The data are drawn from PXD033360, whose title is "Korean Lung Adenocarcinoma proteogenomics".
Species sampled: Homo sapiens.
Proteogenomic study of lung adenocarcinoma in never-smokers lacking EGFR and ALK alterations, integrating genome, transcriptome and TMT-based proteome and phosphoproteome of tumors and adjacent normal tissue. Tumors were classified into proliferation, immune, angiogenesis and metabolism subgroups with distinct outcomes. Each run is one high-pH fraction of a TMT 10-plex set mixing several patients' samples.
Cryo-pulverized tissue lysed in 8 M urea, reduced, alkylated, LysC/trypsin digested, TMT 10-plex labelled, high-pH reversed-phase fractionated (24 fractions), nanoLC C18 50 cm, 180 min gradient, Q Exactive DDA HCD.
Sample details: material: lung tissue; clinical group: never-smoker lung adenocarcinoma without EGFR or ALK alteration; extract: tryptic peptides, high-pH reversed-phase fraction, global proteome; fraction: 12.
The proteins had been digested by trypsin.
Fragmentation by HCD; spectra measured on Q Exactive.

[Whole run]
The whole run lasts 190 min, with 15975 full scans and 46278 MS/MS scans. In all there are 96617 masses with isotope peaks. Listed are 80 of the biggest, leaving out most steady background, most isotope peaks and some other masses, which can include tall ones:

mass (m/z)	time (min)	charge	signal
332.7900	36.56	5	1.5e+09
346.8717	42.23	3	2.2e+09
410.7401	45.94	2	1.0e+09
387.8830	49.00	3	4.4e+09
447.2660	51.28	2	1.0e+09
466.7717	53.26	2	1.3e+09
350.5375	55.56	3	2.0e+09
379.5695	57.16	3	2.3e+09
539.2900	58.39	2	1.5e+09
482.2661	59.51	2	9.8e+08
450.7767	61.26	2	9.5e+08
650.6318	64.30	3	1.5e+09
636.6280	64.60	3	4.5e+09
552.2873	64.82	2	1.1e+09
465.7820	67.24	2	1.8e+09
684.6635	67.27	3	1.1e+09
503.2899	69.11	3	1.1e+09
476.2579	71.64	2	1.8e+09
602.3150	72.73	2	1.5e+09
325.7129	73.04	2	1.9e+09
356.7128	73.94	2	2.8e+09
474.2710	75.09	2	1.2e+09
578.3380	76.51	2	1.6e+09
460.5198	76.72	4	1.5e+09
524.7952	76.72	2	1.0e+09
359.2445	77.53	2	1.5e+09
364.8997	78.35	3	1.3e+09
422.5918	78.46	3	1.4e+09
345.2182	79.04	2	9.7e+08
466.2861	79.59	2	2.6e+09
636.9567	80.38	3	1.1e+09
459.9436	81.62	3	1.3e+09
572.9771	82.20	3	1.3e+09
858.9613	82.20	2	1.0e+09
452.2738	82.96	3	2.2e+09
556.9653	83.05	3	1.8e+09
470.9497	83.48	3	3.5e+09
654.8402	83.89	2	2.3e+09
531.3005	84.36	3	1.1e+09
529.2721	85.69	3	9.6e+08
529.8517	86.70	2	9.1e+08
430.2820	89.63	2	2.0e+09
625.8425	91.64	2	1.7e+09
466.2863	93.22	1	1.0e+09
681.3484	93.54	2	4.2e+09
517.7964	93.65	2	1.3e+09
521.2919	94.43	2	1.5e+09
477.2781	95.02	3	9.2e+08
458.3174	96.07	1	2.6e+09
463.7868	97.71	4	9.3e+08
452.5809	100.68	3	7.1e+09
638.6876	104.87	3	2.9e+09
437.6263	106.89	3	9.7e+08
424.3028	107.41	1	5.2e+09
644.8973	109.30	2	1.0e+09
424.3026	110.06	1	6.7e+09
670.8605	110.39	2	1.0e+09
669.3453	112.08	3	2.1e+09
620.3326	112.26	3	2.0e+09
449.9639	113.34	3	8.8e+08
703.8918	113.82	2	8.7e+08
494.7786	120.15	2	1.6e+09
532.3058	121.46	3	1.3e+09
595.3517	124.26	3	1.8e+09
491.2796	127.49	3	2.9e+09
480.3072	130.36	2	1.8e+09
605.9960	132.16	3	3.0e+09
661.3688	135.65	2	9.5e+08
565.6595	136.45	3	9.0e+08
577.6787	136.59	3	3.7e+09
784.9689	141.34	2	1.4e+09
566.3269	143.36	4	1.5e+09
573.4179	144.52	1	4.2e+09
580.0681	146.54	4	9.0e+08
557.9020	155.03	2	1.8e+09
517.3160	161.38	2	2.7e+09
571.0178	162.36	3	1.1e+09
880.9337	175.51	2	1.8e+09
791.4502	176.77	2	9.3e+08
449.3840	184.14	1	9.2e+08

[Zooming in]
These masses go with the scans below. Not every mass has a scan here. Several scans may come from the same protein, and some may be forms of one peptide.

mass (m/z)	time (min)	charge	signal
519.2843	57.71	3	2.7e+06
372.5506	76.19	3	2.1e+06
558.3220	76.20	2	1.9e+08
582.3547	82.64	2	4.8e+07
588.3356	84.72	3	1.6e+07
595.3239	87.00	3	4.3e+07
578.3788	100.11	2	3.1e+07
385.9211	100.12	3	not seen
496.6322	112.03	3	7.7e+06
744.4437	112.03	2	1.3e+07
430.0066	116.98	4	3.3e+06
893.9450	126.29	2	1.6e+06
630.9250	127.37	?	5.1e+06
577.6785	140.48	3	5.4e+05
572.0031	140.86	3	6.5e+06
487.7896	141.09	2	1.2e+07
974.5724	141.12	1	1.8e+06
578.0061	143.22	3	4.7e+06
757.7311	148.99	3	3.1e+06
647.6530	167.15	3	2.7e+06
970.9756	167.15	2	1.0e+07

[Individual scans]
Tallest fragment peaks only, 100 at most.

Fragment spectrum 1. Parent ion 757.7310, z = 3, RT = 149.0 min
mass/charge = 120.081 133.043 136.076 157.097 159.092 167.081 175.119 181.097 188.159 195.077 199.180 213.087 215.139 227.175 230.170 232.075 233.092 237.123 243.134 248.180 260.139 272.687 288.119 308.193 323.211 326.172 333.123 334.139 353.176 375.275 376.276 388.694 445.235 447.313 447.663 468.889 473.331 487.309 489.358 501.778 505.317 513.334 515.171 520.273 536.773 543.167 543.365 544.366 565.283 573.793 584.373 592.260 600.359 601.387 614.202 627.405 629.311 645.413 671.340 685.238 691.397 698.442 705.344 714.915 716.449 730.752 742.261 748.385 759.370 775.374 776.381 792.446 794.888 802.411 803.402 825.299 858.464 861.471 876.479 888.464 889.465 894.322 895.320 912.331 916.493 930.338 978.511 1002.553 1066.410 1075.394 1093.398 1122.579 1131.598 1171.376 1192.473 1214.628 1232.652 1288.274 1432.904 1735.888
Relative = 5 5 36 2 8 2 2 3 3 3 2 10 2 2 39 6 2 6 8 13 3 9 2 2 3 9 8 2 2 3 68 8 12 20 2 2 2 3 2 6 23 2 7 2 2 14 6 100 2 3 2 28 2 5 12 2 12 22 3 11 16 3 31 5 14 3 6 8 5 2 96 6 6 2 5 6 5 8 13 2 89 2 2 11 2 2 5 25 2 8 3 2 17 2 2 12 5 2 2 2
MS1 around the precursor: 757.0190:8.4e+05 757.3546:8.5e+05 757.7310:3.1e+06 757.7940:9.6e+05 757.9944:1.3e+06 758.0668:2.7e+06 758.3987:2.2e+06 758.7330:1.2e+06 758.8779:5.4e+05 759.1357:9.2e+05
Candidates, best first: {"(+229.16)-SC(+57.02)DLALLETYC(+57.02)ATPAK(+229.16)": "99%"}
Source protein: Insulin-like growth factor 2 (IGF2, P01344)
Peak identities: 133.04 -> Imm-C(cam), 136.08 -> Imm-Y, 199.18 -> internal LL-CO, 215.14 -> internal LE-CO, 227.18 -> internal LL, 230.17 -> whole tag, 232.08 -> internal C(+57.02)A, 243.13 -> internal LE, 272.69 -> y3(2+), 323.21 -> y4(2+), 333.12 -> internal C(+57.02)AT, 376.28 -> y1, 447.31 -> y2, 520.27 -> y7(2+), 544.37 -> y3, 592.26 -> b3, 627.41 -> y4-H2O, 645.41 -> y4, 698.44 -> y5-H2O, 705.34 -> b4, 716.45 -> y5, 748.39 -> a5, 776.38 -> b5, 858.46 -> y6-H2O, 861.47 -> a6, 876.48 -> y6, 889.47 -> b6, 1002.55 -> b7, 1122.58 -> y8-H2O, 1131.60 -> b8, 1214.63 -> b9-H2O

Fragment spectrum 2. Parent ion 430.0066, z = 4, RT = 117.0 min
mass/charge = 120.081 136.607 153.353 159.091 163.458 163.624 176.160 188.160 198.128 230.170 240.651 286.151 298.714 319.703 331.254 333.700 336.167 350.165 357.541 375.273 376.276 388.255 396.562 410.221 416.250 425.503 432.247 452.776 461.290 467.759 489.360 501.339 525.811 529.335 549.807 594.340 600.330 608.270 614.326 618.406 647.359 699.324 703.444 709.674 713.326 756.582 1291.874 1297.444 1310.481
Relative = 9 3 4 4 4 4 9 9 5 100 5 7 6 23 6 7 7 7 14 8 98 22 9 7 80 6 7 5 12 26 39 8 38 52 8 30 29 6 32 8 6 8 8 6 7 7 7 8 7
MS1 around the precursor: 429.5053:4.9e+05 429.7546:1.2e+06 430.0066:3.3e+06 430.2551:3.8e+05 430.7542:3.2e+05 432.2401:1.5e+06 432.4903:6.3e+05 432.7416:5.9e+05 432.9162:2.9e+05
Candidates, best first: {"(+229.16)-WLHERFEIK(+229.16) via the M+1 peak": "99%"}
Source protein: 1-acyl-sn-glycerol-3-phosphate acyltransferase epsilon (AGPAT5, Q9NUQ2)
Peak identities: 120.08 -> Imm-F, 159.09 -> Imm-W, 230.17 -> whole tag, 286.15 -> internal ER, 333.70 -> b3(2+), 376.28 -> y1, 388.26 -> a1, 396.56 -> y7(3+), 416.25 -> b1, 425.50 -> precursor-NH3(4+), 452.78 -> y5-NH3(2+), 461.29 -> y5(2+), 467.76 -> b5-NH3(2+), 489.36 -> y2, 501.34 -> a2, 525.81 -> y6(2+), 529.34 -> b2, 549.81 -> b6(2+), 594.34 -> y7(2+), 614.33 -> b7(2+), 618.41 -> y3

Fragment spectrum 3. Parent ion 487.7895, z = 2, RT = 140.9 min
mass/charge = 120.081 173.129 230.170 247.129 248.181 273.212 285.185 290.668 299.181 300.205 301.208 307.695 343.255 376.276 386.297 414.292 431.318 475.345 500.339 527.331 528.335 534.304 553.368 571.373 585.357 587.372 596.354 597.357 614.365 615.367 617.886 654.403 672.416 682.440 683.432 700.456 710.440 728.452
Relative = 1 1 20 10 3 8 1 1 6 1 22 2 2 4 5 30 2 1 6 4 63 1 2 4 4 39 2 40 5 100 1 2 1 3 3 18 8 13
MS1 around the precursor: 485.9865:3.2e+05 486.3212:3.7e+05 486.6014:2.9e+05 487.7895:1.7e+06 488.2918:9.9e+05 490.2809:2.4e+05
Candidates, best first: {"(+229.16)-ALNSIID": "95%"}
Source protein: Protein S100-A8 (S100A8, P05109)
Peak identities: 230.17 -> whole tag, 247.13 -> y2, 273.21 -> a1, 301.21 -> b1, 386.30 -> a2, 414.29 -> b2, 500.34 -> a3, 528.34 -> b3, 587.37 -> a4, 597.36 -> b4-H2O, 615.37 -> b4, 700.46 -> a5, 710.44 -> b5-H2O, 728.45 -> b5

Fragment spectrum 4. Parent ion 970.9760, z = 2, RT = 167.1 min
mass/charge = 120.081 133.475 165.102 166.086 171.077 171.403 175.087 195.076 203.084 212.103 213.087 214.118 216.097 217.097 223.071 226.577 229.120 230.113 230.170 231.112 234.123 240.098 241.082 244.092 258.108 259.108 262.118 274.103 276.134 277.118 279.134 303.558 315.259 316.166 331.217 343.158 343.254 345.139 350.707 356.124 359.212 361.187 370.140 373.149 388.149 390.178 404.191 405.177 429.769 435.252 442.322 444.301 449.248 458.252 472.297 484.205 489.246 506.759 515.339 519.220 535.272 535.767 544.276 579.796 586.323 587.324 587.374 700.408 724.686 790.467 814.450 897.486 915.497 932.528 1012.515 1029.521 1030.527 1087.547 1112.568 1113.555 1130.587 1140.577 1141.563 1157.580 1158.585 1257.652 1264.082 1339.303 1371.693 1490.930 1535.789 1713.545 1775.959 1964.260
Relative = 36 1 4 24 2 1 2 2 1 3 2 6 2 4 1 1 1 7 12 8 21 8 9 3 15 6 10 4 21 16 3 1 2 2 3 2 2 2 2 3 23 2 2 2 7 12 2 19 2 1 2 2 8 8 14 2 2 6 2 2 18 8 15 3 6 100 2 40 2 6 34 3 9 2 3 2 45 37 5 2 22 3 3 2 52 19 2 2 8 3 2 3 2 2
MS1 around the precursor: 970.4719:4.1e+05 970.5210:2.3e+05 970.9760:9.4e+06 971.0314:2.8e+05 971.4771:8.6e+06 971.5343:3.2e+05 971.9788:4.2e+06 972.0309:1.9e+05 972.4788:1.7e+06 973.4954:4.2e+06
Candidates, best first: {"(+229.16)-ELDINTDGAVNFQEF": "99%"}
Source protein: Protein S100-A8 (S100A8, P05109)
Peak identities: 120.08 -> Imm-F, 166.09 -> y1, 214.12 -> internal VN, 216.10 -> internal NT, 229.12 -> internal LD, 230.11 -> internal QE-CO, 230.17 -> whole tag, 234.12 -> internal NF-CO, 240.10 -> internal QE-H2O, 244.09 -> internal DGA, 258.11 -> internal QE, 262.12 -> internal NF, 274.10 -> internal TDG, 276.13 -> internal FQ, 277.12 -> y2-H2O, 331.22 -> a1, 343.16 -> internal DIN, 345.14 -> internal TDGA, 359.21 -> b1, 361.19 -> internal VNF, 388.15 -> internal NTDG, 390.18 -> internal NFQ, 405.18 -> y3-H2O, 444.30 -> a2, 472.30 -> b2, 489.25 -> internal VNFQ, 519.22 -> internal NFQE, 587.32 -> b3, 700.41 -> b4, 814.45 -> b5, 897.49 -> b6-H2O, 915.50 -> b6, 1012.52 -> b7-H2O, 1030.53 -> b7, 1087.55 -> b8, 1130.59 -> a9, 1140.58 -> b9-H2O, 1141.56 -> b9-NH3, 1158.59 -> b9, 1257.65 -> b10, 1371.69 -> b11

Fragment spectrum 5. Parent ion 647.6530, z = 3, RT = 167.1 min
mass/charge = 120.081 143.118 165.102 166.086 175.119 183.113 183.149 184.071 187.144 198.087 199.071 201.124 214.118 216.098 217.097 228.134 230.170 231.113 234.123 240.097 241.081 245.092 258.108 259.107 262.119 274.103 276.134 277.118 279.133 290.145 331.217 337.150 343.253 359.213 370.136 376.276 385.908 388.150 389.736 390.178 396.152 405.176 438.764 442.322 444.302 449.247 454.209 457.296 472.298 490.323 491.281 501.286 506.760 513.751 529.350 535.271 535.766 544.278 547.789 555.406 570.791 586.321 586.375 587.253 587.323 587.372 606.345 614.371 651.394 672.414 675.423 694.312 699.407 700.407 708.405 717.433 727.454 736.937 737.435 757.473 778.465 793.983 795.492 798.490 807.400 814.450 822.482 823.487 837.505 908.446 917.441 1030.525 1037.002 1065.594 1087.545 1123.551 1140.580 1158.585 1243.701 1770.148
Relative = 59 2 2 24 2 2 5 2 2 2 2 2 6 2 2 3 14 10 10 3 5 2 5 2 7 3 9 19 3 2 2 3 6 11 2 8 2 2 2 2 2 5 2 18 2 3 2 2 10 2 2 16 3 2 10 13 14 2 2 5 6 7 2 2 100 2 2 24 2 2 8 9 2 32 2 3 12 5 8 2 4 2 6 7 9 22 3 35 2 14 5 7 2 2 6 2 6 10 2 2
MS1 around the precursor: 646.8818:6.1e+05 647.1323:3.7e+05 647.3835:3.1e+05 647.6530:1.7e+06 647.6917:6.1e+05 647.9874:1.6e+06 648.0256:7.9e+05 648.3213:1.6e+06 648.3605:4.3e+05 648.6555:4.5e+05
The same neutral mass as scan 4, at another charge and at about the same time. Shared peaks include scan 4's b2, b3, b4, b5, b7, b8, b9 and y1.
Candidates, best first: {"(+229.16)-ELDINTDGAVNFQEF": "99%"}
Source protein: Protein S100-A8 (S100A8, P05109)
Peak identities: 120.08 -> Imm-F, 166.09 -> y1, 198.09 -> internal NT-H2O, 214.12 -> internal VN, 216.10 -> internal NT, 228.13 -> internal IN, 230.17 -> whole tag, 234.12 -> internal NF-CO, 240.10 -> internal QE-H2O, 258.11 -> internal QE, 262.12 -> internal NF, 274.10 -> internal TDG, 276.13 -> internal FQ, 277.12 -> y2-H2O, 331.22 -> a1, 359.21 -> b1, 390.18 -> internal NFQ, 405.18 -> y3-H2O, 444.30 -> a2, 472.30 -> b2, 587.32 -> b3, 672.41 -> a4, 700.41 -> b4, 814.45 -> b5, 1030.53 -> b7, 1087.55 -> b8, 1140.58 -> b9-H2O, 1158.59 -> b9

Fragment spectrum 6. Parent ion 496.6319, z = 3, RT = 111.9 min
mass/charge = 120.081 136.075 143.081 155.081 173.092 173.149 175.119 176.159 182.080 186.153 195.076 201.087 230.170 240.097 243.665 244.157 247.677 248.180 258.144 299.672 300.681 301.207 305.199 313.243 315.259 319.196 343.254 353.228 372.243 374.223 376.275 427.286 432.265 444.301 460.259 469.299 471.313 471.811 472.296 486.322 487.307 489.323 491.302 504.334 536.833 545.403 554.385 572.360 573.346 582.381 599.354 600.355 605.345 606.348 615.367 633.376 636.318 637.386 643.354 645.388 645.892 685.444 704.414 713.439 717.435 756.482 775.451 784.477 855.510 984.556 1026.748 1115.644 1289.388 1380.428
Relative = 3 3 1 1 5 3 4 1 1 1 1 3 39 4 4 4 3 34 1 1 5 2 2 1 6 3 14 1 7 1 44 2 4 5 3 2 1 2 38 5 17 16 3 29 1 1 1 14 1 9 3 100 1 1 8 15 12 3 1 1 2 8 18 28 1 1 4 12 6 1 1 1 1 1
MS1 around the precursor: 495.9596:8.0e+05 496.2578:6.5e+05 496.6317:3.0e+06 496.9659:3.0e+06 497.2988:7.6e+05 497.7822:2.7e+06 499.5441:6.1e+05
Candidates, best first: {"(+229.16)-LEQIAAEQK(+229.16)": "99%"}
Source protein: RNA-binding protein Raly (RALY, Q9UKM9)
Peak identities: 143.08 -> internal AA, 173.09 -> internal AE-CO, 201.09 -> internal AE, 230.17 -> whole tag, 244.16 -> y2-NH3(2+), 315.26 -> a1, 343.25 -> b1, 376.28 -> y1, 444.30 -> a2, 472.30 -> b2, 486.32 -> y2-H2O, 487.31 -> y2-NH3, 504.33 -> y2, 572.36 -> a3, 600.36 -> b3, 615.37 -> y3-H2O, 633.38 -> y3, 685.44 -> a4, 704.41 -> y4, 713.44 -> b4, 756.48 -> a5, 775.45 -> y5, 784.48 -> b5, 855.51 -> b6, 984.56 -> b7

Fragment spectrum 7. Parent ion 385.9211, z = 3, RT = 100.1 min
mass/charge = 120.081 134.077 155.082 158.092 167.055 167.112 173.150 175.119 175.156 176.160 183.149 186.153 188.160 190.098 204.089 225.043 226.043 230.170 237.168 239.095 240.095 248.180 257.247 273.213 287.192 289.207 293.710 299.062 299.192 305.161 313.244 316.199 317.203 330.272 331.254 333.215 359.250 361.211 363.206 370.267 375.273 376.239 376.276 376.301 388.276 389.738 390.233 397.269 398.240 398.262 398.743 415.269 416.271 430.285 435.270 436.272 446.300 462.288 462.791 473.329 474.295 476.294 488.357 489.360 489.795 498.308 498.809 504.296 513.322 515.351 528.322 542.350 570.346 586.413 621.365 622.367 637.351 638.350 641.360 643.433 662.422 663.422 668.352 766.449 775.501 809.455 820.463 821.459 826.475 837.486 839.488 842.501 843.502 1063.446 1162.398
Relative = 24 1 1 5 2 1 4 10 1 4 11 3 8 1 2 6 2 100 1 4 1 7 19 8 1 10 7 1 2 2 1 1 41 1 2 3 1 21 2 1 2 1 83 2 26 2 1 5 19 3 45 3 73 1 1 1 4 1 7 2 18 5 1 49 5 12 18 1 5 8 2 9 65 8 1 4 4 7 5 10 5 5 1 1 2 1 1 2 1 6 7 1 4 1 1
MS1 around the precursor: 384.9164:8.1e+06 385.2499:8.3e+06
Candidates, best first: {"(+229.16)-SVPGPLK(+229.16)": "98%"}
Source protein: Serine/threonine-protein kinase 4 (STK4, Q13043)
Peak identities: 155.08 -> internal PG, 230.17 -> whole tag, 289.21 -> a1, 293.71 -> y3(2+), 317.20 -> b1, 359.25 -> y1-NH3, 376.28 -> y1, 388.28 -> a2, 398.26 -> b2-H2O, 416.27 -> b2, 489.36 -> y2, 513.32 -> b3, 542.35 -> a4, 570.35 -> b4, 586.41 -> y3, 643.43 -> y4

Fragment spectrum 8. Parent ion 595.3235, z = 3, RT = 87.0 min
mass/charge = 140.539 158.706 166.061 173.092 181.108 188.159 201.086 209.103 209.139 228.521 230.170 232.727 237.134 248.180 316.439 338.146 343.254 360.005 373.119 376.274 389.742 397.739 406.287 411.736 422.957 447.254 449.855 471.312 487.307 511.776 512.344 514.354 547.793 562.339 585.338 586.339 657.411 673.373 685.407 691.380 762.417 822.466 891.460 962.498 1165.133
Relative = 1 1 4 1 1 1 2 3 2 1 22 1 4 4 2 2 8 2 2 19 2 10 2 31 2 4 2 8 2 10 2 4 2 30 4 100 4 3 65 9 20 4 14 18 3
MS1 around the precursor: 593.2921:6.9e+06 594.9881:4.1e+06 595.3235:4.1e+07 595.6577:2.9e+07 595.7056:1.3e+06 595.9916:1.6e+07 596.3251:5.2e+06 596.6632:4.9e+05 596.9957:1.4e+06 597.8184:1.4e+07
Candidates, best first: {"(+229.16)-LQDVHAEAEGEK(+229.16)": "99%"}
Source protein: Interferon-induced protein with tetratricopeptide repeats 5 (IFIT5, Q13325)
Peak identities: 173.09 -> internal AE-CO, 181.11 -> internal HA-CO, 201.09 -> internal AE, 209.10 -> internal HA, 209.14 -> internal VH-CO, 230.17 -> whole tag, 237.13 -> internal VH, 338.15 -> internal HAE, 343.25 -> b1, 376.27 -> y1, 411.74 -> b5(2+), 447.25 -> b6(2+), 471.31 -> b2, 487.31 -> y2-H2O, 511.78 -> b7(2+), 562.34 -> y3, 586.34 -> b3, 657.41 -> a4, 673.37 -> y4-H2O, 685.41 -> b4, 691.38 -> y4, 762.42 -> y5, 822.47 -> b5, 891.46 -> y6, 962.50 -> y7

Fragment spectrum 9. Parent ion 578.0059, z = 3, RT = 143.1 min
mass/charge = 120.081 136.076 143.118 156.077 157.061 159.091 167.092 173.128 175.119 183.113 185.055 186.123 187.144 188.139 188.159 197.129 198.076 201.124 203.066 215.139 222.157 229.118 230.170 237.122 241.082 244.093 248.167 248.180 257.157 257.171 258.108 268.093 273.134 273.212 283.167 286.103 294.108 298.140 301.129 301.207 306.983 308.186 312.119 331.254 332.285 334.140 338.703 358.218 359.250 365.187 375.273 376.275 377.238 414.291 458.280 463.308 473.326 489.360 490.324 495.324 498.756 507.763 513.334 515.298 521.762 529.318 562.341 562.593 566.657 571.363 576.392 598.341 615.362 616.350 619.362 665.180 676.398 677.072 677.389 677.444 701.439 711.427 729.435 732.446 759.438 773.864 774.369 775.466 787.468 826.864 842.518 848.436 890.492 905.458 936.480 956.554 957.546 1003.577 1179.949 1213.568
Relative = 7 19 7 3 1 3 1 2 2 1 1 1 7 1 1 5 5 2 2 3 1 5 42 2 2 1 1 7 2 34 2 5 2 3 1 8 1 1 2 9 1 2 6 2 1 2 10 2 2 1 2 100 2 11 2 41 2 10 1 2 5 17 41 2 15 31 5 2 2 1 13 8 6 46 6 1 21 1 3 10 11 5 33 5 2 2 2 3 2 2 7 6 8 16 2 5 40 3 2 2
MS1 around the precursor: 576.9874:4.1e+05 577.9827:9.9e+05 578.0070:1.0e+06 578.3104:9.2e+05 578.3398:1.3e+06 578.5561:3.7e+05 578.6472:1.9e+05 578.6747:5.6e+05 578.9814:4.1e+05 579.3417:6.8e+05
Candidates, best first: {"(+229.16)-ALN(+0.98)SIIDVYHK(+229.16)": "99%"}
Source protein: Protein S100-A8 (S100A8, P05109)
Peak identities: 136.08 -> Imm-Y, 173.13 -> internal SI-CO, 183.11 -> internal SI-H2O, 185.06 -> internal N(+0.98)S-H2O, 201.12 -> internal SI, 203.07 -> internal N(+0.98)S, 229.12 -> internal LN(+0.98), 230.17 -> whole tag, 257.17 -> y2(2+), 273.13 -> internal YH-CO, 273.21 -> a1, 301.13 -> internal YH, 301.21 -> b1, 338.70 -> y3(2+), 359.25 -> y1-NH3, 376.28 -> y1, 414.29 -> b2, 495.32 -> y2-H2O, 513.33 -> y2, 529.32 -> b3, 598.34 -> b4-H2O, 616.35 -> b4, 676.40 -> y3, 701.44 -> a5, 711.43 -> b5-H2O, 729.44 -> b5, 775.47 -> y4, 842.52 -> b6, 890.49 -> y5, 957.55 -> b7, 1003.58 -> y6

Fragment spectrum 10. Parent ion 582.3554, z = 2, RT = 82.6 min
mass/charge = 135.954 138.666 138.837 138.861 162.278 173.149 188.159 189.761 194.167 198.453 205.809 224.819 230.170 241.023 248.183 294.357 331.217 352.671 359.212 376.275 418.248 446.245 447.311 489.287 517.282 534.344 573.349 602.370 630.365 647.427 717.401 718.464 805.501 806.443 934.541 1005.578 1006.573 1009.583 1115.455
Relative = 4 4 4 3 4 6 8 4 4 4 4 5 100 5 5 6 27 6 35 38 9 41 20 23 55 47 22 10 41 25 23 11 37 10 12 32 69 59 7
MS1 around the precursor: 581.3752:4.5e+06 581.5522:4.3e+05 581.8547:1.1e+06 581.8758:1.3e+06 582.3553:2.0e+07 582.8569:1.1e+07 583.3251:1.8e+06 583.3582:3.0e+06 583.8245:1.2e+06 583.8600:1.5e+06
Candidates, best first: {"(+229.16)-ESALSAK(+229.16)": "99%"}
Source protein: von Willebrand factor A domain-containing protein 1 (VWA1, Q6PCB0)
Peak identities: 230.17 -> whole tag, 331.22 -> a1, 359.21 -> b1, 376.28 -> y1, 418.25 -> a2, 446.25 -> b2, 447.31 -> y2, 489.29 -> a3, 517.28 -> b3, 534.34 -> y3, 573.35 -> precursor-H2O(2+), 602.37 -> a4, 630.37 -> b4, 647.43 -> y4, 717.40 -> b5, 718.46 -> y5, 805.50 -> y6

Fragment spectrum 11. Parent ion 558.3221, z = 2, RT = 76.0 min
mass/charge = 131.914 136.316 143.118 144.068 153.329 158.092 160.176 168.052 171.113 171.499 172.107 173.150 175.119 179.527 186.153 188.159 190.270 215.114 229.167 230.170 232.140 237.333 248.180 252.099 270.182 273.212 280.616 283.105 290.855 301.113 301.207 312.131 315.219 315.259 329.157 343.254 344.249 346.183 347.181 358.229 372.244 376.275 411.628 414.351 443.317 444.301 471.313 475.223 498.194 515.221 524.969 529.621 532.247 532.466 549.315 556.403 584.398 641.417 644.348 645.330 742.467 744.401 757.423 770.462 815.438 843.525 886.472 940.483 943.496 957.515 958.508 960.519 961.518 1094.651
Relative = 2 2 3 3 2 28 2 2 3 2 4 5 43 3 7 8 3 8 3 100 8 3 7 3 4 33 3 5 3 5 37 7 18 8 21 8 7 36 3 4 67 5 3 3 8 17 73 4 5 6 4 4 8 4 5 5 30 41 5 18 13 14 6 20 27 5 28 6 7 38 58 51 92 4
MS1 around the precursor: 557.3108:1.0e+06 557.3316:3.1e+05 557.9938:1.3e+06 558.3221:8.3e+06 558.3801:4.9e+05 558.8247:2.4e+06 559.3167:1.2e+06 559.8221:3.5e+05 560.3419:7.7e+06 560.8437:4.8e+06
Candidates, best first: {"(+229.16)-AAVLGENGR": "99%"}
Source protein: RNA-binding protein Raly (RALY, Q9UKM9)
Peak identities: 143.12 -> internal AV-CO, 158.09 -> y1-NH3, 171.11 -> internal AV, 175.12 -> y1, 215.11 -> y2-NH3, 230.17 -> whole tag, 232.14 -> y2, 270.18 -> internal VLG, 273.21 -> a1, 283.11 -> internal GEN-H2O, 301.11 -> internal GEN, 301.21 -> b1, 329.16 -> y3-NH3, 344.25 -> a2, 346.18 -> y3, 372.24 -> b2, 443.32 -> a3, 471.31 -> b3, 475.22 -> y4, 515.22 -> y5-NH3, 532.25 -> y5, 549.32 -> precursor-H2O(2+), 556.40 -> a4, 584.40 -> b4, 641.42 -> b5, 645.33 -> y6, 742.47 -> a6, 744.40 -> y7, 770.46 -> b6, 815.44 -> y8

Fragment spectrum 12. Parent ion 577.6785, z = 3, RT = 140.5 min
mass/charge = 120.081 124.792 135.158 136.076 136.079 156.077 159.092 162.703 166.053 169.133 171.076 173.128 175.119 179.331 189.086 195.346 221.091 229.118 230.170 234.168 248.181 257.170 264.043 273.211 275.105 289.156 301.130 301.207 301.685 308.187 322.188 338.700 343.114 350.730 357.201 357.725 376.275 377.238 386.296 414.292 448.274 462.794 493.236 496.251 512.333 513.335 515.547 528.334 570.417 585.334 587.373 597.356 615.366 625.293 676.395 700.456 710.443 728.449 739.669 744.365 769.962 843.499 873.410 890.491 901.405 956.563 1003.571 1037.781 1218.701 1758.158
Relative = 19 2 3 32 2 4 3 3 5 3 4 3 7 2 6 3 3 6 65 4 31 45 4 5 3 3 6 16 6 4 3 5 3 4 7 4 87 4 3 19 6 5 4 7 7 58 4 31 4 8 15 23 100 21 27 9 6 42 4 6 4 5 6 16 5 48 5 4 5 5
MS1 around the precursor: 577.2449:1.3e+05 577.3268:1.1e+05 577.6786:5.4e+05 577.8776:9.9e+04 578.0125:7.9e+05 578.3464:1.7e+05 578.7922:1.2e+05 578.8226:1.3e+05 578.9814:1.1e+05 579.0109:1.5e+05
Relative to scan 9, the neutral mass is about 0.98 Da lighter. Shared peaks include that scan's b2, y1, y2, y2(2+), y3, y3(2+), y5 and y6. Shifted by that mass: scan 9's b3 to 528.33, b4 to 615.37, b5 to 728.45, b7 to 956.56.
Candidates, best first: {"(+229.16)-ALNSIIDVYHK(+229.16)": "99%"}
Source protein: Protein S100-A8 (S100A8, P05109)
Peak identities: 136.08 -> Imm-Y, 229.12 -> internal ID, 230.17 -> whole tag, 257.17 -> y2(2+), 273.21 -> a1, 301.13 -> internal YH, 301.21 -> b1, 338.70 -> y3(2+), 376.28 -> y1, 386.30 -> a2, 414.29 -> b2, 513.34 -> y2, 528.33 -> b3, 587.37 -> a4, 597.36 -> b4-H2O, 615.37 -> b4, 676.40 -> y3, 700.46 -> a5, 710.44 -> b5-H2O, 728.45 -> b5, 890.49 -> y5, 956.56 -> b7, 1003.57 -> y6, 1218.70 -> b9

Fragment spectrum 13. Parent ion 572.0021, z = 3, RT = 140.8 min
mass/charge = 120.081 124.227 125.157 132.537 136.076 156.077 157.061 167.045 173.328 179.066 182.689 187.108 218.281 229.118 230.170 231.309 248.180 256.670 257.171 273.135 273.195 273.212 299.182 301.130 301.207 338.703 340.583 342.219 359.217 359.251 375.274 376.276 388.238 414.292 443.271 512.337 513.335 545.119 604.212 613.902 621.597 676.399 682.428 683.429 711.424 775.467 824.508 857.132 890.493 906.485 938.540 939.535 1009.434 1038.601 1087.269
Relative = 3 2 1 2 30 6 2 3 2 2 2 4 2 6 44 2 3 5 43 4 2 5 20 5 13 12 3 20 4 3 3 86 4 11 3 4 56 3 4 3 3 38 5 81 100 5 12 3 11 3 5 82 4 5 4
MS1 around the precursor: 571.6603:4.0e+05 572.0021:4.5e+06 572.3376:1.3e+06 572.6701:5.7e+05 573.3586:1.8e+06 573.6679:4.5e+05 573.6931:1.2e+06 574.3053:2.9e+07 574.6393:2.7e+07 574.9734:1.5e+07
Compared with scan 12, this peptide measures about 17.03 Da lighter. Shared peaks include that scan's b1, b2, y1, y2, y2(2+), y3, y3(2+) and y5. Moved by the same mass: that scan's b5 to 711.42, b7 to 939.54.
Candidates, best first: {"(+229.16)-ALN(-17.03)SIIDVYHK(+229.16)": "70%", "other": "30%"}
Source protein: Protein S100-A8 (S100A8, P05109), if the peptide is right
Peak identities: 136.08 -> Imm-Y, 229.12 -> internal ID, 230.17 -> whole tag, 257.17 -> y2(2+), 273.14 -> internal YH-CO, 273.21 -> a1, 301.13 -> internal YH, 301.21 -> b1, 338.70 -> y3(2+), 359.25 -> y1-NH3, 376.28 -> y1, 388.24 -> y4(2+), 414.29 -> b2, 513.34 -> y2, 676.40 -> y3, 683.43 -> a5, 711.42 -> b5, 775.47 -> y4, 824.51 -> b6, 890.49 -> y5, 939.54 -> b7, 1038.60 -> b8

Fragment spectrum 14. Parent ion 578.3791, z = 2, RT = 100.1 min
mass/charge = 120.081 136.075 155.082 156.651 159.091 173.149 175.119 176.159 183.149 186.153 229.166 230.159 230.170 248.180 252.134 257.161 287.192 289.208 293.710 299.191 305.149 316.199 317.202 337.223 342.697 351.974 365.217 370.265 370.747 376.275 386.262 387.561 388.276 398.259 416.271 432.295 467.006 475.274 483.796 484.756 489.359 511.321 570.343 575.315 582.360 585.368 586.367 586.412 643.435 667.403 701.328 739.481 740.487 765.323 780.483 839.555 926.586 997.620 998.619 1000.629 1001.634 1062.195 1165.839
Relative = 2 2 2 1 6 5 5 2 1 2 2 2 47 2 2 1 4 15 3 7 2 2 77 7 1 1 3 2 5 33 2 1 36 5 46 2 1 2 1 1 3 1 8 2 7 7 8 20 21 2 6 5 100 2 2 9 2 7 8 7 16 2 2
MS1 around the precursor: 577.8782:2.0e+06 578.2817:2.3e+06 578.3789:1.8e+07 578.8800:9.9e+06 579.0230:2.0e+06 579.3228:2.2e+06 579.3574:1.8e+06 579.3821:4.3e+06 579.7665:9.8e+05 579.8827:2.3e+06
The same neutral mass as scan 7, at another charge and at about the same time. Shared peaks include scan 7's b1, b2, b4, y1, y2, y3 and y4.
Candidates, best first: {"(+229.16)-SVPGPLK(+229.16)": "99%"}
Source protein: Serine/threonine-protein kinase 4 (STK4, Q13043)
Peak identities: 155.08 -> internal PG, 230.17 -> whole tag, 252.13 -> internal PGP, 289.21 -> a1, 317.20 -> b1, 365.22 -> internal PGPL, 370.75 -> y5(2+), 376.28 -> y1, 388.28 -> a2, 398.26 -> b2-H2O, 416.27 -> b2, 489.36 -> y2, 570.34 -> b4, 586.41 -> y3, 643.44 -> y4, 667.40 -> b5, 740.49 -> y5, 780.48 -> b6, 839.56 -> y6

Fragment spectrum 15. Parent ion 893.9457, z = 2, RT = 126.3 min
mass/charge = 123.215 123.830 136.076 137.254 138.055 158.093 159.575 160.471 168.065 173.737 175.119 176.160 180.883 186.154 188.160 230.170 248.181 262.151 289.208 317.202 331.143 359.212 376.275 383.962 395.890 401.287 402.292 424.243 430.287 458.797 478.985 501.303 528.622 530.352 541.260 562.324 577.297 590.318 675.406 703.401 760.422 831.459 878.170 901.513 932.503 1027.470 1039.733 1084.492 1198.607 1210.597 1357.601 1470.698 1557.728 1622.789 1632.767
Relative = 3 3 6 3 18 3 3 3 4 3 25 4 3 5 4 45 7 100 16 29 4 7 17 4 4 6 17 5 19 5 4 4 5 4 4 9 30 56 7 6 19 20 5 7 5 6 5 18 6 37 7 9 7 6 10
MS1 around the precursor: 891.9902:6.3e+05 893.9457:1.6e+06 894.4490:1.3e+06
Candidates, best first: {"(+229.16)-SLC(+57.02)IGATYDVTDSR": "99%"}
Source protein: Pescadillo homolog (PES1, O00541)
Peak identities: 136.08 -> Imm-Y, 158.09 -> y1-NH3, 175.12 -> y1, 230.17 -> whole tag, 262.15 -> y2, 289.21 -> a1, 317.20 -> b1, 331.14 -> internal C(+57.02)IG, 402.29 -> a2, 430.29 -> b2, 562.32 -> a3, 577.30 -> y5, 590.32 -> b3, 675.41 -> a4, 703.40 -> b4, 760.42 -> b5, 831.46 -> b6, 932.50 -> b7, 1027.47 -> y9, 1084.49 -> y10, 1210.60 -> b9, 1357.60 -> y12, 1470.70 -> y13

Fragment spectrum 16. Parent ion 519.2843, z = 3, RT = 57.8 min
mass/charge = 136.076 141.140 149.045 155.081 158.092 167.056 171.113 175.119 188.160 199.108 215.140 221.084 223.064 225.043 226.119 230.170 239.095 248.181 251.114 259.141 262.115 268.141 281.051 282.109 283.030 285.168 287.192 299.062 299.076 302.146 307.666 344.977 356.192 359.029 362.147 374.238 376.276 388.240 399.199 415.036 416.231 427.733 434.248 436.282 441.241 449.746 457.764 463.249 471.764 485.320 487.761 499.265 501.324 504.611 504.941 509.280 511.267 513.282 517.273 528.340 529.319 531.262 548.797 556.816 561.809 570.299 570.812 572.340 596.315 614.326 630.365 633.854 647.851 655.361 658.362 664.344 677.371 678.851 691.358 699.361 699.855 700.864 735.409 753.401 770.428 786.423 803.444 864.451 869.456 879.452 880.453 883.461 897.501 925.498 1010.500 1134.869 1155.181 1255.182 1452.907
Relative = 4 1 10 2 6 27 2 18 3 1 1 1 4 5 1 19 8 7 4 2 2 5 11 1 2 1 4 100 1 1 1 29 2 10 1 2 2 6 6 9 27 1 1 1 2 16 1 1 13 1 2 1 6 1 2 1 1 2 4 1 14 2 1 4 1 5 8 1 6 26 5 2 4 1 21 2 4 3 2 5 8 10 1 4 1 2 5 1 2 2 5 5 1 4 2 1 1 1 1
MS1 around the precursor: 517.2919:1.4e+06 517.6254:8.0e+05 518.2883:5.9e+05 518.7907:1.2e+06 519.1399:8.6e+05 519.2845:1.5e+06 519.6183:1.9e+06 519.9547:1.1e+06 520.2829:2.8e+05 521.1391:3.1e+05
Candidates, best first: {"(+229.16)-GEIEQRPTPGSR": "99%"}
Source protein: FERM, ARHGEF and pleckstrin domain-containing protein 1 (FARP1, Q9Y4F1)
Peak identities: 158.09 -> y1-NH3, 175.12 -> y1, 230.17 -> whole tag, 259.14 -> y5(2+), 287.19 -> b1, 302.15 -> y3-NH3, 307.67 -> y6(2+), 388.24 -> a2, 399.20 -> y4-NH3, 416.23 -> b2, 449.75 -> y8(2+), 463.25 -> b6-NH3(2+), 471.76 -> b6(2+), 499.27 -> y5-H2O, 501.32 -> a3, 511.27 -> internal EQRP, 513.28 -> precursor-H2O(3+), 517.27 -> y5, 529.32 -> b3, 561.81 -> b8-H2O(2+), 570.81 -> b8(2+), 596.32 -> y6-H2O, 614.33 -> y6, 630.37 -> a4, 647.85 -> b10(2+), 658.36 -> b4, 753.40 -> y7-NH3, 770.43 -> y7, 786.42 -> b5, 925.50 -> b6-NH3, 1010.50 -> y9-NH3

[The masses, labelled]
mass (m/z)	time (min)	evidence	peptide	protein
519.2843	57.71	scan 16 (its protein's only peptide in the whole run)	(+229.16)-GEIEQRPTPGSR	FARP1 (rests on one peptide)
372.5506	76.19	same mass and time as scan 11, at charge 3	(+229.16)-AAVLGENGR	RALY
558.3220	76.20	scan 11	(+229.16)-AAVLGENGR	RALY
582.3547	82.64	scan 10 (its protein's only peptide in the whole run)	(+229.16)-ESALSAK(+229.16)	VWA1 (rests on one peptide)
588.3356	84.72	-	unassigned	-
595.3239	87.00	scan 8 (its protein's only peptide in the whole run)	(+229.16)-LQDVHAEAEGEK(+229.16)	IFIT5 (rests on one peptide)
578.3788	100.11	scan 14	(+229.16)-SVPGPLK(+229.16)	STK4
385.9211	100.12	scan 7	(+229.16)-SVPGPLK(+229.16)	STK4
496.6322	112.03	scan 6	(+229.16)-LEQIAAEQK(+229.16)	RALY
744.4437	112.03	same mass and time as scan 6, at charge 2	(+229.16)-LEQIAAEQK(+229.16)	RALY
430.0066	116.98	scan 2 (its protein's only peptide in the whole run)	(+229.16)-WLHERFEIK(+229.16) via the M+1 peak	AGPAT5 (rests on one peptide)
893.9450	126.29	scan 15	(+229.16)-SLC(+57.02)IGATYDVTDSR	PES1
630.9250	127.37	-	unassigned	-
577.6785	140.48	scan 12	(+229.16)-ALNSIIDVYHK(+229.16)	S100A8
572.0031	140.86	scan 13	(+229.16)-ALN(-17.03)SIIDVYHK(+229.16) (uncertain)	S100A8, if the peptide is right
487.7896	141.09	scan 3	(+229.16)-ALNSIID	S100A8
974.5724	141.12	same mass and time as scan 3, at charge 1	(+229.16)-ALNSIID	S100A8
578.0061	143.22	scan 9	(+229.16)-ALN(+0.98)SIIDVYHK(+229.16)	S100A8
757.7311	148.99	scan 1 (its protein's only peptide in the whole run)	(+229.16)-SC(+57.02)DLALLETYC(+57.02)ATPAK(+229.16)	IGF2 (rests on one peptide)
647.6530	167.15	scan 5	(+229.16)-ELDINTDGAVNFQEF	S100A8
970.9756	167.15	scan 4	(+229.16)-ELDINTDGAVNFQEF	S100A8

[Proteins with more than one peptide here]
- Scans 3, 4, 5, 9 and 12: 3 peptides of Protein S100-A8 (S100A8, P05109). These scans cover residues 8-18 and 57-71 of its 93 residues. Scan 13 may belong here too.
- Scans 6 and 11: 2 peptides of RNA-binding protein Raly (RALY, Q9UKM9). These scans cover residues 70-78 and 208-216 of its 306 residues.